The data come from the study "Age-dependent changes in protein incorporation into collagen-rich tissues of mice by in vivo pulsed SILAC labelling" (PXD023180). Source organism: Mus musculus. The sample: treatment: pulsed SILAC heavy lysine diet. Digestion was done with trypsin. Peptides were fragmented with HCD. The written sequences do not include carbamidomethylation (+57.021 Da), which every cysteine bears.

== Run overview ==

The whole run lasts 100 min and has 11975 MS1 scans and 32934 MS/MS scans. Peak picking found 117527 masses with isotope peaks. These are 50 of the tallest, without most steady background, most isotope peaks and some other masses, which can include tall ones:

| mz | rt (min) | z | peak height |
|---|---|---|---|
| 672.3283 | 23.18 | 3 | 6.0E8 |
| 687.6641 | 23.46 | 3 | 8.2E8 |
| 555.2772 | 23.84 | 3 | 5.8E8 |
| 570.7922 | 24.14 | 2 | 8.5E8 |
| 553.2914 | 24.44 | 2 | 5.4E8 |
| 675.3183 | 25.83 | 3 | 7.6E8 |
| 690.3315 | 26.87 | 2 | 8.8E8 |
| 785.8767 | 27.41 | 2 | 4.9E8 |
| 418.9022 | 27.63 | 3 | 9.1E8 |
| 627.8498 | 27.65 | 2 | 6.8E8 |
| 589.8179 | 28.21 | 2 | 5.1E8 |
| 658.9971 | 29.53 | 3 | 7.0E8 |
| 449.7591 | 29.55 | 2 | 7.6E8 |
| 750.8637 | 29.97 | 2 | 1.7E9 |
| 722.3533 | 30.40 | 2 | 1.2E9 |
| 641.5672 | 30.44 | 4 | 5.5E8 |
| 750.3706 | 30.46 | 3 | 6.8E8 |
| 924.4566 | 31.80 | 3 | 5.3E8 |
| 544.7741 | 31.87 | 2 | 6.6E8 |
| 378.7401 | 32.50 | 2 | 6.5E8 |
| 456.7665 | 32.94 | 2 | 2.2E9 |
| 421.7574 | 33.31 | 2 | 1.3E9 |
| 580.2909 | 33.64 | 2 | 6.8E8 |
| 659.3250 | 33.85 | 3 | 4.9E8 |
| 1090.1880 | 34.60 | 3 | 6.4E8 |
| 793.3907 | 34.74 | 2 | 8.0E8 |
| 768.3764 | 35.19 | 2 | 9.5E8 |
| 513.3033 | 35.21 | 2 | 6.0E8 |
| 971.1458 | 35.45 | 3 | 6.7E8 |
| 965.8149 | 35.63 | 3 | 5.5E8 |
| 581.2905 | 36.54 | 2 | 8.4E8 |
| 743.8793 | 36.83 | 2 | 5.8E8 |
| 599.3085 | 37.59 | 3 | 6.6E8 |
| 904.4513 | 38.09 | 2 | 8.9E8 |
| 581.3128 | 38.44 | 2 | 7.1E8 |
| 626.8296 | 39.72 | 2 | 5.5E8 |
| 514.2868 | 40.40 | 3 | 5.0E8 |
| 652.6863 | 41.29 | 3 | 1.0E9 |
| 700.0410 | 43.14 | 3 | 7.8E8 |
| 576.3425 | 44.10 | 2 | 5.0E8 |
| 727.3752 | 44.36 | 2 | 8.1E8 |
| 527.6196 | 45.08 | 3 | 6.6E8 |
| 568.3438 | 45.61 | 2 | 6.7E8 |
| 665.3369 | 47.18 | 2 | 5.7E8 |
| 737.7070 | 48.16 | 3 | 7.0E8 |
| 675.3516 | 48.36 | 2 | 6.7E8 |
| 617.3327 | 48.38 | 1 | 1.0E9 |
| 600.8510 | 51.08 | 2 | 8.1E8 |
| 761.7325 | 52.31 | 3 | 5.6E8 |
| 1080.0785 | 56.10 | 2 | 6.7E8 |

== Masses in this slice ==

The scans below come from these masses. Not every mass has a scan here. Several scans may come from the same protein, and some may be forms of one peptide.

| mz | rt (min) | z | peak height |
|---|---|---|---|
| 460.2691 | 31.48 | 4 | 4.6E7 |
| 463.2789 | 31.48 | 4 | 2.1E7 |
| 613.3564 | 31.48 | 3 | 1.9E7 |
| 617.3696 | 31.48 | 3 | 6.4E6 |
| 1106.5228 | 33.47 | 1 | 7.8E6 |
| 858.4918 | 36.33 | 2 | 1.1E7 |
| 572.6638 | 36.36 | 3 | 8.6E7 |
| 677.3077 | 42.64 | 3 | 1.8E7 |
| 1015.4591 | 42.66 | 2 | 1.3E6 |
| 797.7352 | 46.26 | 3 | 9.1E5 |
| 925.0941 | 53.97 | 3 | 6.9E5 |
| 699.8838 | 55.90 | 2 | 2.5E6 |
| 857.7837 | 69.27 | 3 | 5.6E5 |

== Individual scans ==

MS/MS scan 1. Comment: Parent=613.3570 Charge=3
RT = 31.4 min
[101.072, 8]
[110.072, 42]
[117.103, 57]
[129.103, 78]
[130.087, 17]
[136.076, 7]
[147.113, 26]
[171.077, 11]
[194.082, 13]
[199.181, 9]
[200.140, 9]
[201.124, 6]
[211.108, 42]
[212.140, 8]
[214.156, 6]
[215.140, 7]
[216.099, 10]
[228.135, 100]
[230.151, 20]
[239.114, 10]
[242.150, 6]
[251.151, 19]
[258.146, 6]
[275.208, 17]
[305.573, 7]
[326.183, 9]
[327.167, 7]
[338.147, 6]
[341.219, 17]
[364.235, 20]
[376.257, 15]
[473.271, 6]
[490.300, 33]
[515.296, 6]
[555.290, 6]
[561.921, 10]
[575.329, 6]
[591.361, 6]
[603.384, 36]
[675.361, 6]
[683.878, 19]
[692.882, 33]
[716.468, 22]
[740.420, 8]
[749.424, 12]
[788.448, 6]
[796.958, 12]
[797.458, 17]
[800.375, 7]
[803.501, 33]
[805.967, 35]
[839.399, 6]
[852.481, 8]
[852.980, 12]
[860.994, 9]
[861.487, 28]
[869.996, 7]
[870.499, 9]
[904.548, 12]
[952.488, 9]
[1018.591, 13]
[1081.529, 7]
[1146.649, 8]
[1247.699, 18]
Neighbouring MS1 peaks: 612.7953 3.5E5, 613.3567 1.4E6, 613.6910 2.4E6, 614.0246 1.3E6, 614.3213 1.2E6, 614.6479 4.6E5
Top candidate: VQLLHTQNTSLINTKK
Confidence: 99%
Lower-ranked matches: -
Marked peaks:
| m/z | ion |
|---|---|
| 147.113 | y1+ |
| 275.208 | y2+ |
| 376.257 | y3+ |
| 490.300 | y4+ |
| 603.384 | y5+ |
| 716.468 | y6+ |
| 803.501 | y7+ |
| 904.548 | y8+ |
| 1018.591 | y9+ |
| 1146.649 | y10+ |
| 1247.699 | y11+ |
| 692.882 | y12++ |
| 749.424 | y13++ |
| 805.967 | y14++ |
| 869.996 | y15++ |
| 228.135 | b2+ |
| 341.219 | b3+ |
| 591.361 | b5+ |
| 129.103 | y1-H2O+ |
| 130.087 | y1-NH3+ |
| 473.271 | y4-NH3+ |
| 683.878 | y12-H2O++ |
| 740.420 | y13-H2O++ |
| 796.958 | y14-H2O++ |
| 797.458 | y14-NH3++ |
| 860.994 | y15-H2O++ |
| 861.487 | y15-NH3++ |
| 211.108 | b2-NH3+ |
| 200.140 | a2+ |
| 201.124 | internal SL |
| 212.140 | internal TK-H2O |
| 214.156 | internal QL-CO |
| 216.099 | internal NT |
| 230.151 | internal TK |
| 239.114 | internal HT |
| 242.150 | internal QL |
| 251.151 | internal LH |
| 364.235 | internal LLH |
| 101.072 | immonium Q |
| 110.072 | immonium H |
| 870.499 | y15++ M+1 |

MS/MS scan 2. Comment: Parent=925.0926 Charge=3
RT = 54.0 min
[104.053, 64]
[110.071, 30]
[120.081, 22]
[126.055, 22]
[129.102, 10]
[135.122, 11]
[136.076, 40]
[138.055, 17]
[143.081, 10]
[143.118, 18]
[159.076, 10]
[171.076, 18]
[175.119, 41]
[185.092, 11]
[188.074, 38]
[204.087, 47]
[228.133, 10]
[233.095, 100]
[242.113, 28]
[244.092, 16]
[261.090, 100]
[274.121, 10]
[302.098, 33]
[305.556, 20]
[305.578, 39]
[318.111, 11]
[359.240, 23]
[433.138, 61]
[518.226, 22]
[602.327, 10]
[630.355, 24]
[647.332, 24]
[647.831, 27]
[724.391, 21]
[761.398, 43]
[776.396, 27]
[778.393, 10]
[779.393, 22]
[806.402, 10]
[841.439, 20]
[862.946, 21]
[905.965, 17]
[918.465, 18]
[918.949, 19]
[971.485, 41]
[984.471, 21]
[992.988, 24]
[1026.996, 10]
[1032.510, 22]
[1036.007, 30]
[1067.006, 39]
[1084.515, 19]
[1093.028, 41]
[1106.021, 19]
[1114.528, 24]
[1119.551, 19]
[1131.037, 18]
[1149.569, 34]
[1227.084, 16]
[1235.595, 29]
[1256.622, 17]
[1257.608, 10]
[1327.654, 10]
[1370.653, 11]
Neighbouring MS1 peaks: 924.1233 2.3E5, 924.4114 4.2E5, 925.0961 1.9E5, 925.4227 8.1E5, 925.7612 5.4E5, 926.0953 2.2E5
Top candidate: MEGDLNEMEIQLNHSNR(+0.98)MAAEALR
Confidence: 90%
Lower-ranked matches: -
Marked peaks:
| m/z | ion |
|---|---|
| 175.119 | y1+ |
| 359.240 | y3+ |
| 630.355 | y6+ |
| 761.398 | y7+ |
| 1119.551 | y10+ |
| 1256.622 | y11+ |
| 1370.653 | y12+ |
| 806.402 | y14++ |
| 862.946 | y15++ |
| 992.988 | y17++ |
| 1114.528 | y19++ |
| 261.090 | b2+ |
| 318.111 | b3+ |
| 433.138 | b4+ |
| 918.949 | y16-NH3++ |
| 984.471 | y17-NH3++ |
| 1106.021 | y19-NH3++ |
| 233.095 | a2+ |
| 143.081 | internal AA |
| 228.133 | internal LN |
| 244.092 | internal NE |
| 274.121 | internal MAA |
| 302.098 | internal EGD |
| 104.053 | immonium M |
| 110.071 | immonium H |

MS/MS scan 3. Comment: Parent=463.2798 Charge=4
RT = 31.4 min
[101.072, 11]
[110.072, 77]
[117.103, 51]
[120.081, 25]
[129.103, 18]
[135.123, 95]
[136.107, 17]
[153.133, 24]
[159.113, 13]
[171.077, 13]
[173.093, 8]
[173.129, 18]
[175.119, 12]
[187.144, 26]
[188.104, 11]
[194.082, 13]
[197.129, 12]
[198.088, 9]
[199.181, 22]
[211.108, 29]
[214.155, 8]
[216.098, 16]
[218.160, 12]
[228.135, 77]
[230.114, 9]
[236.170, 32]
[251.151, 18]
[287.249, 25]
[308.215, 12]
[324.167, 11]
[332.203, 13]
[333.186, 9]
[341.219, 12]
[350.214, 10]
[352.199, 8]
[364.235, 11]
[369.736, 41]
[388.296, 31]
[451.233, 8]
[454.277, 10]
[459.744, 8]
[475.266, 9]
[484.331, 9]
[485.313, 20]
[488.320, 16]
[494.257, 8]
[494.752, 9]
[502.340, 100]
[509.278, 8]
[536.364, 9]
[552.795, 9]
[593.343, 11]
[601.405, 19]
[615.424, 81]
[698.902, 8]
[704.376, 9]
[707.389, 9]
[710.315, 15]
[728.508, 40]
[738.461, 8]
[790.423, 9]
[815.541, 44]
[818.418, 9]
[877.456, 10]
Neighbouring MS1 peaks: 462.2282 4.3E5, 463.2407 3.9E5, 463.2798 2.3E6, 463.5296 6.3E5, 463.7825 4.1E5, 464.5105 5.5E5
Against scan 1, the neutral mass is about 12.04 Da heavier. The peaks in common include scan 1's b2+ and b3+. Moved by the same mass: scan 1's y2+ to 287.249, y3+ to 388.296, y4+ to 502.340, y5+ to 615.424, y6+ to 728.508.
Top candidate: VQLLHTQNTSLINTK(+6.02)K(+6.02)
Confidence: 99%
Lower-ranked matches: -
Marked peaks:
| m/z | ion |
|---|---|
| 153.133 | y1+ |
| 287.249 | y2+ |
| 388.296 | y3+ |
| 502.340 | y4+ |
| 615.424 | y5+ |
| 308.215 | y5++ |
| 728.508 | y6+ |
| 815.541 | y7+ |
| 698.902 | y12++ |
| 228.135 | b2+ |
| 341.219 | b3+ |
| 135.123 | y1-H2O+ |
| 136.107 | y1-NH3+ |
| 484.331 | y4-H2O+ |
| 485.313 | y4-NH3+ |
| 211.108 | b2-NH3+ |
| 509.278 | b9-H2O++ |
| 552.795 | b10-H2O++ |
| 188.104 | internal NT-CO |
| 198.088 | internal NT-H2O |
| 216.098 | internal NT |
| 218.160 | internal TK(+6.02)-H2O |
| 230.114 | internal TQ |
| 236.170 | internal TK(+6.02) |
| 251.151 | internal LH |
| 332.203 | internal NTK(+6.02)-H2O |
| 350.214 | internal NTK(+6.02) |
| 352.199 | internal LHT |
| 364.235 | internal LLH |
| 101.072 | immonium Q |
| 110.072 | immonium H |

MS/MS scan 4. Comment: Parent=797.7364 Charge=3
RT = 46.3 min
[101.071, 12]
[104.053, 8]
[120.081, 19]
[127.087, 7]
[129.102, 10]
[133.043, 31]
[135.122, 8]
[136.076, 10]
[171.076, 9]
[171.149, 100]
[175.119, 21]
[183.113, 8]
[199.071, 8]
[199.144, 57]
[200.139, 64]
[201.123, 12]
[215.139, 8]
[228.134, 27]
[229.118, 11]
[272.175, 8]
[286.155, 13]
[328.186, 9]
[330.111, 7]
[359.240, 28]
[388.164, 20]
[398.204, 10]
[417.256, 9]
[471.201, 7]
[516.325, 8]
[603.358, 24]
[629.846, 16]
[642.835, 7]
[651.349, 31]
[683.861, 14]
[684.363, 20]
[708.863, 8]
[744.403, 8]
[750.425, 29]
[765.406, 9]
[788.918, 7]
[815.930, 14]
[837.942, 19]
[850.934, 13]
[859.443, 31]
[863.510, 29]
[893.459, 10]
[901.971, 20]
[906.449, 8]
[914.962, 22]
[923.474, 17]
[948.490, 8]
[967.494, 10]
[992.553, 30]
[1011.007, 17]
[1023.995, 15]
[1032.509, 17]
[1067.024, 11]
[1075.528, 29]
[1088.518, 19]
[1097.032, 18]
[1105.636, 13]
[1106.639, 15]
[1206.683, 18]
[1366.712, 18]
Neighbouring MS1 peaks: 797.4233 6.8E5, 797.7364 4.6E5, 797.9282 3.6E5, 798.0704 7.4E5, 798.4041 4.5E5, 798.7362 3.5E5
Top candidate: VVESMQSTLDAEIR(+0.98)SRNDAIR
Confidence: 70%
Lower-ranked matches: VVESMQSTLDAEIRSR(+0.98)NDAIR (prob. 20%)
Marked peaks under the best match:
| m/z | ion |
|---|---|
| 175.119 | y1+ |
| 359.240 | y3+ |
| 744.403 | y6+ |
| 651.349 | y11++ |
| 708.863 | y12++ |
| 765.406 | y13++ |
| 815.930 | y14++ |
| 859.443 | y15++ |
| 923.474 | y16++ |
| 1032.509 | y18++ |
| 1097.032 | y19++ |
| 199.144 | b2+ |
| 328.186 | b3+ |
| 642.835 | y11-NH3++ |
| 850.934 | y15-NH3++ |
| 914.962 | y16-NH3++ |
| 1023.995 | y18-NH3++ |
| 1088.518 | y19-NH3++ |
| 171.149 | a2+ |
| 201.123 | internal VE-CO |
| 215.139 | internal TL |
| 229.118 | internal VE |
| 101.071 | immonium Q |
| 104.053 | immonium M |

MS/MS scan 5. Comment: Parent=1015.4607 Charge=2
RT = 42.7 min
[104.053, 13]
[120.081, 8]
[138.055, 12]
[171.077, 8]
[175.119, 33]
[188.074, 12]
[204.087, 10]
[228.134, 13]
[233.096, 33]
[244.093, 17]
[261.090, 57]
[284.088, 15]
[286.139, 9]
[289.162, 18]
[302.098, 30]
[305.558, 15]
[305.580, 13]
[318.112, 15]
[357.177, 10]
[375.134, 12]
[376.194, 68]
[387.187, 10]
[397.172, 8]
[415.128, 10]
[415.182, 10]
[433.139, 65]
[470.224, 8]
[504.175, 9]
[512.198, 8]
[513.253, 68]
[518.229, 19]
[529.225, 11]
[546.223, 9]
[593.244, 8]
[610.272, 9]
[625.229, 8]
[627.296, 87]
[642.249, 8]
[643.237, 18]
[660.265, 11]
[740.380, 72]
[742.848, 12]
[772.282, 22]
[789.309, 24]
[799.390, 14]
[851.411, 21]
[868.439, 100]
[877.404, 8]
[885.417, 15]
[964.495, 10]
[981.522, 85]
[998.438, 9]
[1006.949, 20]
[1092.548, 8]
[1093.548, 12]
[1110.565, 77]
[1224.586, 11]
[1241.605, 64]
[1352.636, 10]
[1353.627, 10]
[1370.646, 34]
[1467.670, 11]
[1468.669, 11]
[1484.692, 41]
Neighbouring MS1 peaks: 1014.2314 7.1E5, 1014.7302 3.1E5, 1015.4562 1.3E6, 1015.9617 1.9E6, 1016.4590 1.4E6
Relative to scan 2, the neutral mass is about 743.35 Da lighter. Recurring here: that scan's b2+, b3+, b4+ and y1+. Shifted by that mass, divided by the ion's charge: that scan's y10+ to 376.194 (y3+ here), y12+ to 627.296 (y5+ here), y19++ to 742.848 (y12++ here).
Top candidate: MEGDLNEMEIQLNHSNR
Confidence: 99%
Lower-ranked matches: -
Marked peaks:
| m/z | ion |
|---|---|
| 175.119 | y1+ |
| 289.162 | y2+ |
| 376.194 | y3+ |
| 513.253 | y4+ |
| 627.296 | y5+ |
| 740.380 | y6+ |
| 868.439 | y7+ |
| 981.522 | y8+ |
| 1110.565 | y9+ |
| 1241.605 | y10+ |
| 1370.646 | y11+ |
| 1484.692 | y12+ |
| 742.848 | y12++ |
| 799.390 | y13++ |
| 885.417 | y15++ |
| 261.090 | b2+ |
| 318.112 | b3+ |
| 433.139 | b4+ |
| 546.223 | b5+ |
| 660.265 | b6+ |
| 789.309 | b7+ |
| 610.272 | y5-NH3+ |
| 851.411 | y7-NH3+ |
| 964.495 | y8-NH3+ |
| 1092.548 | y9-H2O+ |
| 1093.548 | y9-NH3+ |
| 1224.586 | y10-NH3+ |
| 1352.636 | y11-H2O+ |
| 1353.627 | y11-NH3+ |
| 1467.670 | y12-NH3+ |
| 415.128 | b4-H2O+ |
| 642.249 | b6-H2O+ |
| 643.237 | b6-NH3+ |
| 772.282 | b7-NH3+ |
| 233.096 | a2+ |
| 518.229 | a5+ |
| 1006.949 | parent-NH3++ |
| 228.134 | internal LN |
| 244.093 | internal NE |
| 284.088 | internal EGD-H2O |
| 286.139 | internal GDL |
| 302.098 | internal EGD |
| 357.177 | internal LNE |
| 375.134 | internal NEM |
| 415.182 | internal EGDL |
| 504.175 | internal NEME |
| 104.053 | immonium M |
| 1468.669 | y12-NH3+ M+1 |

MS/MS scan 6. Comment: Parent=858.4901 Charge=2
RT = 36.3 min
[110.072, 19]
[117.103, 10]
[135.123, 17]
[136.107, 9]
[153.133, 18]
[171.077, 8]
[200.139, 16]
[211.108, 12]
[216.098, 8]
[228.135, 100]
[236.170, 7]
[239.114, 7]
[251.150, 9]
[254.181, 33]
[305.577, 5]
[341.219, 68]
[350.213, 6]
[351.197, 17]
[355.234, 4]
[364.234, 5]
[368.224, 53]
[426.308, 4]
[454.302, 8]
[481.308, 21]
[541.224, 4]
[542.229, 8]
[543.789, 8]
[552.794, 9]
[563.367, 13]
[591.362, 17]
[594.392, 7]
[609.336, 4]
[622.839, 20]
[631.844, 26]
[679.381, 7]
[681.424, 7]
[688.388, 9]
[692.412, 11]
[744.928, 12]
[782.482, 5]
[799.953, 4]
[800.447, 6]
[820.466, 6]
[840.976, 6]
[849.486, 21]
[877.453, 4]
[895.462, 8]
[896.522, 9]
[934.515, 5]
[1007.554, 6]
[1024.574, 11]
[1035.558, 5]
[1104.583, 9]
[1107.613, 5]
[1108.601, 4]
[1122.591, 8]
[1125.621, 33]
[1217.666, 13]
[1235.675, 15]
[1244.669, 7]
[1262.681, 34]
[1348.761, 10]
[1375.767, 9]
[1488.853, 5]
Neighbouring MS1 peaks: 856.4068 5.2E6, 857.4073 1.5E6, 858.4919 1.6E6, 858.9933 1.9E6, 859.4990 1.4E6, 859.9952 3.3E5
Relative to scan 3, this peptide measures about 134.12 Da lighter. Recurring here: scan 3's b2+, b3+ and y1+. Shifted by that mass, divided by the ion's charge: that scan's y4+ to 368.224 (y3+ here), y5+ to 481.308 (y4+ here), y6+ to 594.392 (y5+ here), y7+ to 681.424 (y6+ here), y12++ to 631.844 (y11++ here).
Top candidate: VQLLHTQNTSLINTK(+6.02)
Confidence: 99%
Lower-ranked matches: -
Marked peaks:
| m/z | ion |
|---|---|
| 153.133 | y1+ |
| 254.181 | y2+ |
| 368.224 | y3+ |
| 481.308 | y4+ |
| 594.392 | y5+ |
| 681.424 | y6+ |
| 896.522 | y8+ |
| 1024.574 | y9+ |
| 1125.621 | y10+ |
| 1262.681 | y11+ |
| 631.844 | y11++ |
| 1375.767 | y12+ |
| 688.388 | y12++ |
| 1488.853 | y13+ |
| 744.928 | y13++ |
| 228.135 | b2+ |
| 341.219 | b3+ |
| 454.302 | b4+ |
| 591.362 | b5+ |
| 692.412 | b6+ |
| 820.466 | b7+ |
| 934.515 | b8+ |
| 1035.558 | b9+ |
| 1122.591 | b10+ |
| 1235.675 | b11+ |
| 1348.761 | b12+ |
| 135.123 | y1-H2O+ |
| 136.107 | y1-NH3+ |
| 236.170 | y2-H2O+ |
| 350.213 | y3-H2O+ |
| 351.197 | y3-NH3+ |
| 1007.554 | y9-NH3+ |
| 1107.613 | y10-H2O+ |
| 1108.601 | y10-NH3+ |
| 1244.669 | y11-H2O+ |
| 622.839 | y11-H2O++ |
| 679.381 | y12-H2O++ |
| 799.953 | y14-H2O++ |
| 800.447 | y14-NH3++ |
| 211.108 | b2-NH3+ |
| 1104.583 | b10-H2O+ |
| 552.794 | b10-H2O++ |
| 1217.666 | b11-H2O+ |
| 609.336 | b11-H2O++ |
| 200.139 | a2+ |
| 426.308 | a4+ |
| 563.367 | a5+ |
| 849.486 | parent-H2O++ |
| 216.098 | internal NT |
| 239.114 | internal HT |
| 251.150 | internal LH |
| 355.234 | internal QLL |
| 364.234 | internal LLH |
| 110.072 | immonium H |

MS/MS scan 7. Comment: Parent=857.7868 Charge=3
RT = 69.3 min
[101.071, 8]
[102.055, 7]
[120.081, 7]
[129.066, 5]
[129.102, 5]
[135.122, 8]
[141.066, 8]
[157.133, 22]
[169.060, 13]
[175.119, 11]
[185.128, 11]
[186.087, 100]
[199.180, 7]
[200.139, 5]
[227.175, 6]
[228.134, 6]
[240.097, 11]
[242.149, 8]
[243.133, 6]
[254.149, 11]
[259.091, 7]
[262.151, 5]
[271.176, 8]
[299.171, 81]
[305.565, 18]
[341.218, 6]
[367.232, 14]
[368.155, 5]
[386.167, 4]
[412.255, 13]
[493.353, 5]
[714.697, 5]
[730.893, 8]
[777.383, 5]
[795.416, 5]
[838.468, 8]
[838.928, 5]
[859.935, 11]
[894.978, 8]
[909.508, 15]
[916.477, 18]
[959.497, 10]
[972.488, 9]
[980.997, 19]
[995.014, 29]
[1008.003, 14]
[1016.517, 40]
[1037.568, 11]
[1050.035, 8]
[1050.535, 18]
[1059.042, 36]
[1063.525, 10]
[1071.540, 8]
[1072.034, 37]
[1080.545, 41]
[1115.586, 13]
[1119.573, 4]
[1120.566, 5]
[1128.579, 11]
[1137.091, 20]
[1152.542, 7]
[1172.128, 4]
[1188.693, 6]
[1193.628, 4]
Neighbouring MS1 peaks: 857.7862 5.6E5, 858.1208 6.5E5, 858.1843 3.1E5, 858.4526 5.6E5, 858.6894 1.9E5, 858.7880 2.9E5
Top candidate: ANLLQAEIEELR(+0.98)ATLEQTERSR
Confidence: 85%
Lower-ranked matches: ANLLQAEIEELRATLEQTER(+0.98)SR (prob. 5%)
Marked peaks under the best match:
| m/z | ion |
|---|---|
| 175.119 | y1+ |
| 262.151 | y2+ |
| 1119.573 | y9+ |
| 730.893 | y12++ |
| 795.416 | y13++ |
| 859.935 | y14++ |
| 916.477 | y15++ |
| 980.997 | y16++ |
| 1016.517 | y17++ |
| 1080.545 | y18++ |
| 1137.091 | y19++ |
| 1193.628 | y20++ |
| 186.087 | b2+ |
| 299.171 | b3+ |
| 412.255 | b4+ |
| 972.488 | y16-NH3++ |
| 1008.003 | y17-NH3++ |
| 1071.540 | y18-H2O++ |
| 1072.034 | y18-NH3++ |
| 1128.579 | y19-NH3++ |
| 169.060 | b2-NH3+ |
| 271.176 | a3+ |
| 199.180 | internal LL-CO |
| 200.139 | internal NL-CO |
| 227.175 | internal LL |
| 228.134 | internal NL |
| 242.149 | internal LQ |
| 243.133 | internal EI |
| 259.091 | internal EE |
| 341.218 | internal NLL |
| 101.071 | immonium Q |
| 102.055 | immonium E |
| 1120.566 | y9+ M+1 |

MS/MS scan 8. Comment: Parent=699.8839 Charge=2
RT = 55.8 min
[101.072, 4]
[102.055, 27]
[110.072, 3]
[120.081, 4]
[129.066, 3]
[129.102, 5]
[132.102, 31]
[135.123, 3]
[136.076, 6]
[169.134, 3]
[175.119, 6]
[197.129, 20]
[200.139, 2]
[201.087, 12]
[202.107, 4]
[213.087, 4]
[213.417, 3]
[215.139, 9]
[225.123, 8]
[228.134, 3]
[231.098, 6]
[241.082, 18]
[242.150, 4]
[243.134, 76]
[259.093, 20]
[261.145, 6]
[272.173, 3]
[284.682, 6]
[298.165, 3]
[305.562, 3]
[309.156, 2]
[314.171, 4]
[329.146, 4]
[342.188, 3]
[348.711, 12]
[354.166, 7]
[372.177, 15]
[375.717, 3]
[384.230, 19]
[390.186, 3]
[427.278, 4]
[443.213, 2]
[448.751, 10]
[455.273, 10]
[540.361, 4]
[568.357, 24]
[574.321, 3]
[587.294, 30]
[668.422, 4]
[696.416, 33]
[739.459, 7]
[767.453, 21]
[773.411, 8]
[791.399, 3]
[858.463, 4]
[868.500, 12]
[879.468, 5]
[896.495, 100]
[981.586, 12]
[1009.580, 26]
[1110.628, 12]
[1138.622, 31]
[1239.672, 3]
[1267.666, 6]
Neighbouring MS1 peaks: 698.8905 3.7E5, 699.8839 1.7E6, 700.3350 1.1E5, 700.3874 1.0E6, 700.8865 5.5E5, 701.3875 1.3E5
Top candidate: RANLLQAEIEEL
Confidence: 99%
Lower-ranked matches: -
Marked peaks:
| m/z | ion |
|---|---|
| 132.102 | y1+ |
| 261.145 | y2+ |
| 390.186 | y3+ |
| 342.188 | b3+ |
| 455.273 | b4+ |
| 568.357 | b5+ |
| 696.416 | b6+ |
| 348.711 | b6++ |
| 767.453 | b7+ |
| 384.230 | b7++ |
| 896.495 | b8+ |
| 448.751 | b8++ |
| 1009.580 | b9+ |
| 1138.622 | b10+ |
| 1267.666 | b11+ |
| 243.134 | y2-H2O+ |
| 372.177 | y3-H2O+ |
| 375.717 | b7-NH3++ |
| 879.468 | b8-NH3+ |
| 427.278 | a4+ |
| 540.361 | a5+ |
| 668.422 | a6+ |
| 739.459 | a7+ |
| 868.500 | a8+ |
| 981.586 | a9+ |
| 1110.628 | a10+ |
| 1239.672 | a11+ |
| 200.139 | internal NL-CO |
| 201.087 | internal AE |
| 228.134 | internal NL |
| 231.098 | internal EE-CO |
| 241.082 | internal EE-H2O |
| 242.150 | internal LQ |
| 259.093 | internal EE |
| 314.171 | internal AEI |
| 329.146 | internal QAE |
| 443.213 | internal AEIE |
| 101.072 | immonium Q |
| 102.055 | immonium E |

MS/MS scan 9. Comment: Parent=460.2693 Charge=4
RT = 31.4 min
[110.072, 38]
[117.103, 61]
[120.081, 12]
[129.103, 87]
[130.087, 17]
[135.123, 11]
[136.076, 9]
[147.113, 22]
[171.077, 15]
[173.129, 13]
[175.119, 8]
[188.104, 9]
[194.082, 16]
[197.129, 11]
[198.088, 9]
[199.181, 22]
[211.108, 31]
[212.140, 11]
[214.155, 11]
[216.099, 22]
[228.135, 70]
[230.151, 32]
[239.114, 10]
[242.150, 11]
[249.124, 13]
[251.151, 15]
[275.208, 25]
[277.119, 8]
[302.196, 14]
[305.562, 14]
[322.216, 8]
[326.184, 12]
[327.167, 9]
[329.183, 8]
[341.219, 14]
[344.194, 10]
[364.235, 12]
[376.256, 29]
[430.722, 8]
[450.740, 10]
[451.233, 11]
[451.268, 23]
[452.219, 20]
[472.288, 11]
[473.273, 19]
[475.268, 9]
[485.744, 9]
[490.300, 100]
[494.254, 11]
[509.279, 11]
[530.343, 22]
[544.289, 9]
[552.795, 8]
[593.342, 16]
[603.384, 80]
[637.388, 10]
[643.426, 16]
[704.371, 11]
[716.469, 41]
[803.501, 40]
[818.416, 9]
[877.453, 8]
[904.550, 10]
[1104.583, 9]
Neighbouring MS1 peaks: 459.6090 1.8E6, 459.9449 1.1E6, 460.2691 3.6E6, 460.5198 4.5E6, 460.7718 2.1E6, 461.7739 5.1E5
Same neutral mass as scan 1, at another charge and at about the same time. Shared peaks include scan 1's y1+, y2+, y3+, y4+, y5+, y6+, y7+ and y8+.
Top candidate: VQLLHTQNTSLINTKK
Confidence: 99%
Lower-ranked matches: -
Marked peaks:
| m/z | ion |
|---|---|
| 147.113 | y1+ |
| 275.208 | y2+ |
| 376.256 | y3+ |
| 490.300 | y4+ |
| 603.384 | y5+ |
| 302.196 | y5++ |
| 716.469 | y6+ |
| 803.501 | y7+ |
| 904.550 | y8+ |
| 228.135 | b2+ |
| 341.219 | b3+ |
| 129.103 | y1-H2O+ |
| 130.087 | y1-NH3+ |
| 472.288 | y4-H2O+ |
| 473.273 | y4-NH3+ |
| 211.108 | b2-NH3+ |
| 509.279 | b9-H2O++ |
| 1104.583 | b10-H2O+ |
| 552.795 | b10-H2O++ |
| 188.104 | internal NT-CO |
| 198.088 | internal NT-H2O |
| 212.140 | internal TK-H2O |
| 214.155 | internal QL-CO |
| 216.099 | internal NT |
| 230.151 | internal TK |
| 239.114 | internal HT |
| 242.150 | internal QL |
| 251.151 | internal LH |
| 326.184 | internal NTK-H2O |
| 329.183 | internal INT |
| 344.194 | internal NTK |
| 364.235 | internal LLH |
| 110.072 | immonium H |

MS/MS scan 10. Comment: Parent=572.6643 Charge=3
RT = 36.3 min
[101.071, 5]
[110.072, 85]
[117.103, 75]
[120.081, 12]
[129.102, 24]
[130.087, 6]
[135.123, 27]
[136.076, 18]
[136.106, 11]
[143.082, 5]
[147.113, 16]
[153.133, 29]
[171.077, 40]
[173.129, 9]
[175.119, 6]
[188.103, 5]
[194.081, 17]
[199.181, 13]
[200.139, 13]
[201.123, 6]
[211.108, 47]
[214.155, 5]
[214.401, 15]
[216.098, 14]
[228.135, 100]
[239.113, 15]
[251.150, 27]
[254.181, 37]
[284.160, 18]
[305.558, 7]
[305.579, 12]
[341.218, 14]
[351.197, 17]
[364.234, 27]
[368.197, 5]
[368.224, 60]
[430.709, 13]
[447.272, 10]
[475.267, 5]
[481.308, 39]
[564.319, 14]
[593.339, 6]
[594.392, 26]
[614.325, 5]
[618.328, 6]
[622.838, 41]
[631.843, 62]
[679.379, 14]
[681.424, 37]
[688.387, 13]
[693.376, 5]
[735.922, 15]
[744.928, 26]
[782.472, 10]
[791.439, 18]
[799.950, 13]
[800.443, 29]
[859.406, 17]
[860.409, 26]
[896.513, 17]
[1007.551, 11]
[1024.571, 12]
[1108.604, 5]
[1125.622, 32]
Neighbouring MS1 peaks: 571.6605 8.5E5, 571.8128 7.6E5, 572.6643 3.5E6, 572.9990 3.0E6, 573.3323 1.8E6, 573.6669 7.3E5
The same neutral mass as scan 6, at another charge and at about the same time. Recurring here: that scan's y5+, y6+, y8+, y9+, y10+, y11++, y12++ and y13++.
Top candidate: VQLLHTQNTSLINTK(+6.02)
Confidence: 99%
Lower-ranked matches: -
Marked peaks:
| m/z | ion |
|---|---|
| 153.133 | y1+ |
| 254.181 | y2+ |
| 368.224 | y3+ |
| 481.308 | y4+ |
| 594.392 | y5+ |
| 681.424 | y6+ |
| 782.472 | y7+ |
| 896.513 | y8+ |
| 1024.571 | y9+ |
| 1125.622 | y10+ |
| 631.843 | y11++ |
| 688.387 | y12++ |
| 744.928 | y13++ |
| 228.135 | b2+ |
| 341.218 | b3+ |
| 135.123 | y1-H2O+ |
| 136.106 | y1-NH3+ |
| 351.197 | y3-NH3+ |
| 1007.551 | y9-NH3+ |
| 1108.604 | y10-NH3+ |
| 622.838 | y11-H2O++ |
| 679.379 | y12-H2O++ |
| 735.922 | y13-H2O++ |
| 799.950 | y14-H2O++ |
| 800.443 | y14-NH3++ |
| 211.108 | b2-NH3+ |
| 200.139 | a2+ |
| 173.129 | internal SL-CO |
| 188.103 | internal NT-CO |
| 201.123 | internal SL |
| 216.098 | internal NT |
| 239.113 | internal HT |
| 251.150 | internal LH |
| 364.234 | internal LLH |
| 101.071 | immonium Q |
| 110.072 | immonium H |

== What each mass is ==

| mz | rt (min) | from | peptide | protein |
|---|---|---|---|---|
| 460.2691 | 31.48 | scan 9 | VQLLHTQNTSLINTKK | Myh1 (or a close relative) |
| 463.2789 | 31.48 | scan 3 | VQLLHTQNTSLINTK(+6.02)K(+6.02) | Myh1 (or a close relative) |
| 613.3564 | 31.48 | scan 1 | VQLLHTQNTSLINTKK | Myh1 (or a close relative) |
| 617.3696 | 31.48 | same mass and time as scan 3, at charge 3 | VQLLHTQNTSLINTK(+6.02)K(+6.02) | Myh1 (or a close relative) |
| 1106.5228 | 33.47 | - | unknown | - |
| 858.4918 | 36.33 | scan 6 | VQLLHTQNTSLINTK(+6.02) | Myh1 (or a close relative) |
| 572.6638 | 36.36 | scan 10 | VQLLHTQNTSLINTK(+6.02) | Myh1 (or a close relative) |
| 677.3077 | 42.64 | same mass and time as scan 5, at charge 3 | MEGDLNEMEIQLNHSNR | Myh1 (or a close relative) |
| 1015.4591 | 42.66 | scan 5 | MEGDLNEMEIQLNHSNR | Myh1 (or a close relative) |
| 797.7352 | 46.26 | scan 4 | VVESMQSTLDAEIR(+0.98)SRNDAIR (site uncertain) | Myh1 (or a close relative) |
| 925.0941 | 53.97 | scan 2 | MEGDLNEMEIQLNHSNR(+0.98)MAAEALR | Myh1 (or a close relative) |
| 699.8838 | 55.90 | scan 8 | RANLLQAEIEEL | Myh1 (or a close relative) |
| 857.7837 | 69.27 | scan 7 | ANLLQAEIEELR(+0.98)ATLEQTERSR (site uncertain) | Myh1 (or a close relative) |

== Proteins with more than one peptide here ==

- Scans 1, 2, 3, 4, 5, 6, 7, 8, 9 and 10: 7 peptides of Myosin-1 (Myh1, Q5SX40). These scans cover residues 1600-1620, 1625-1648, 1684-1706 and 1720-1735 of its 1942 residues. Each could also come from a close relative.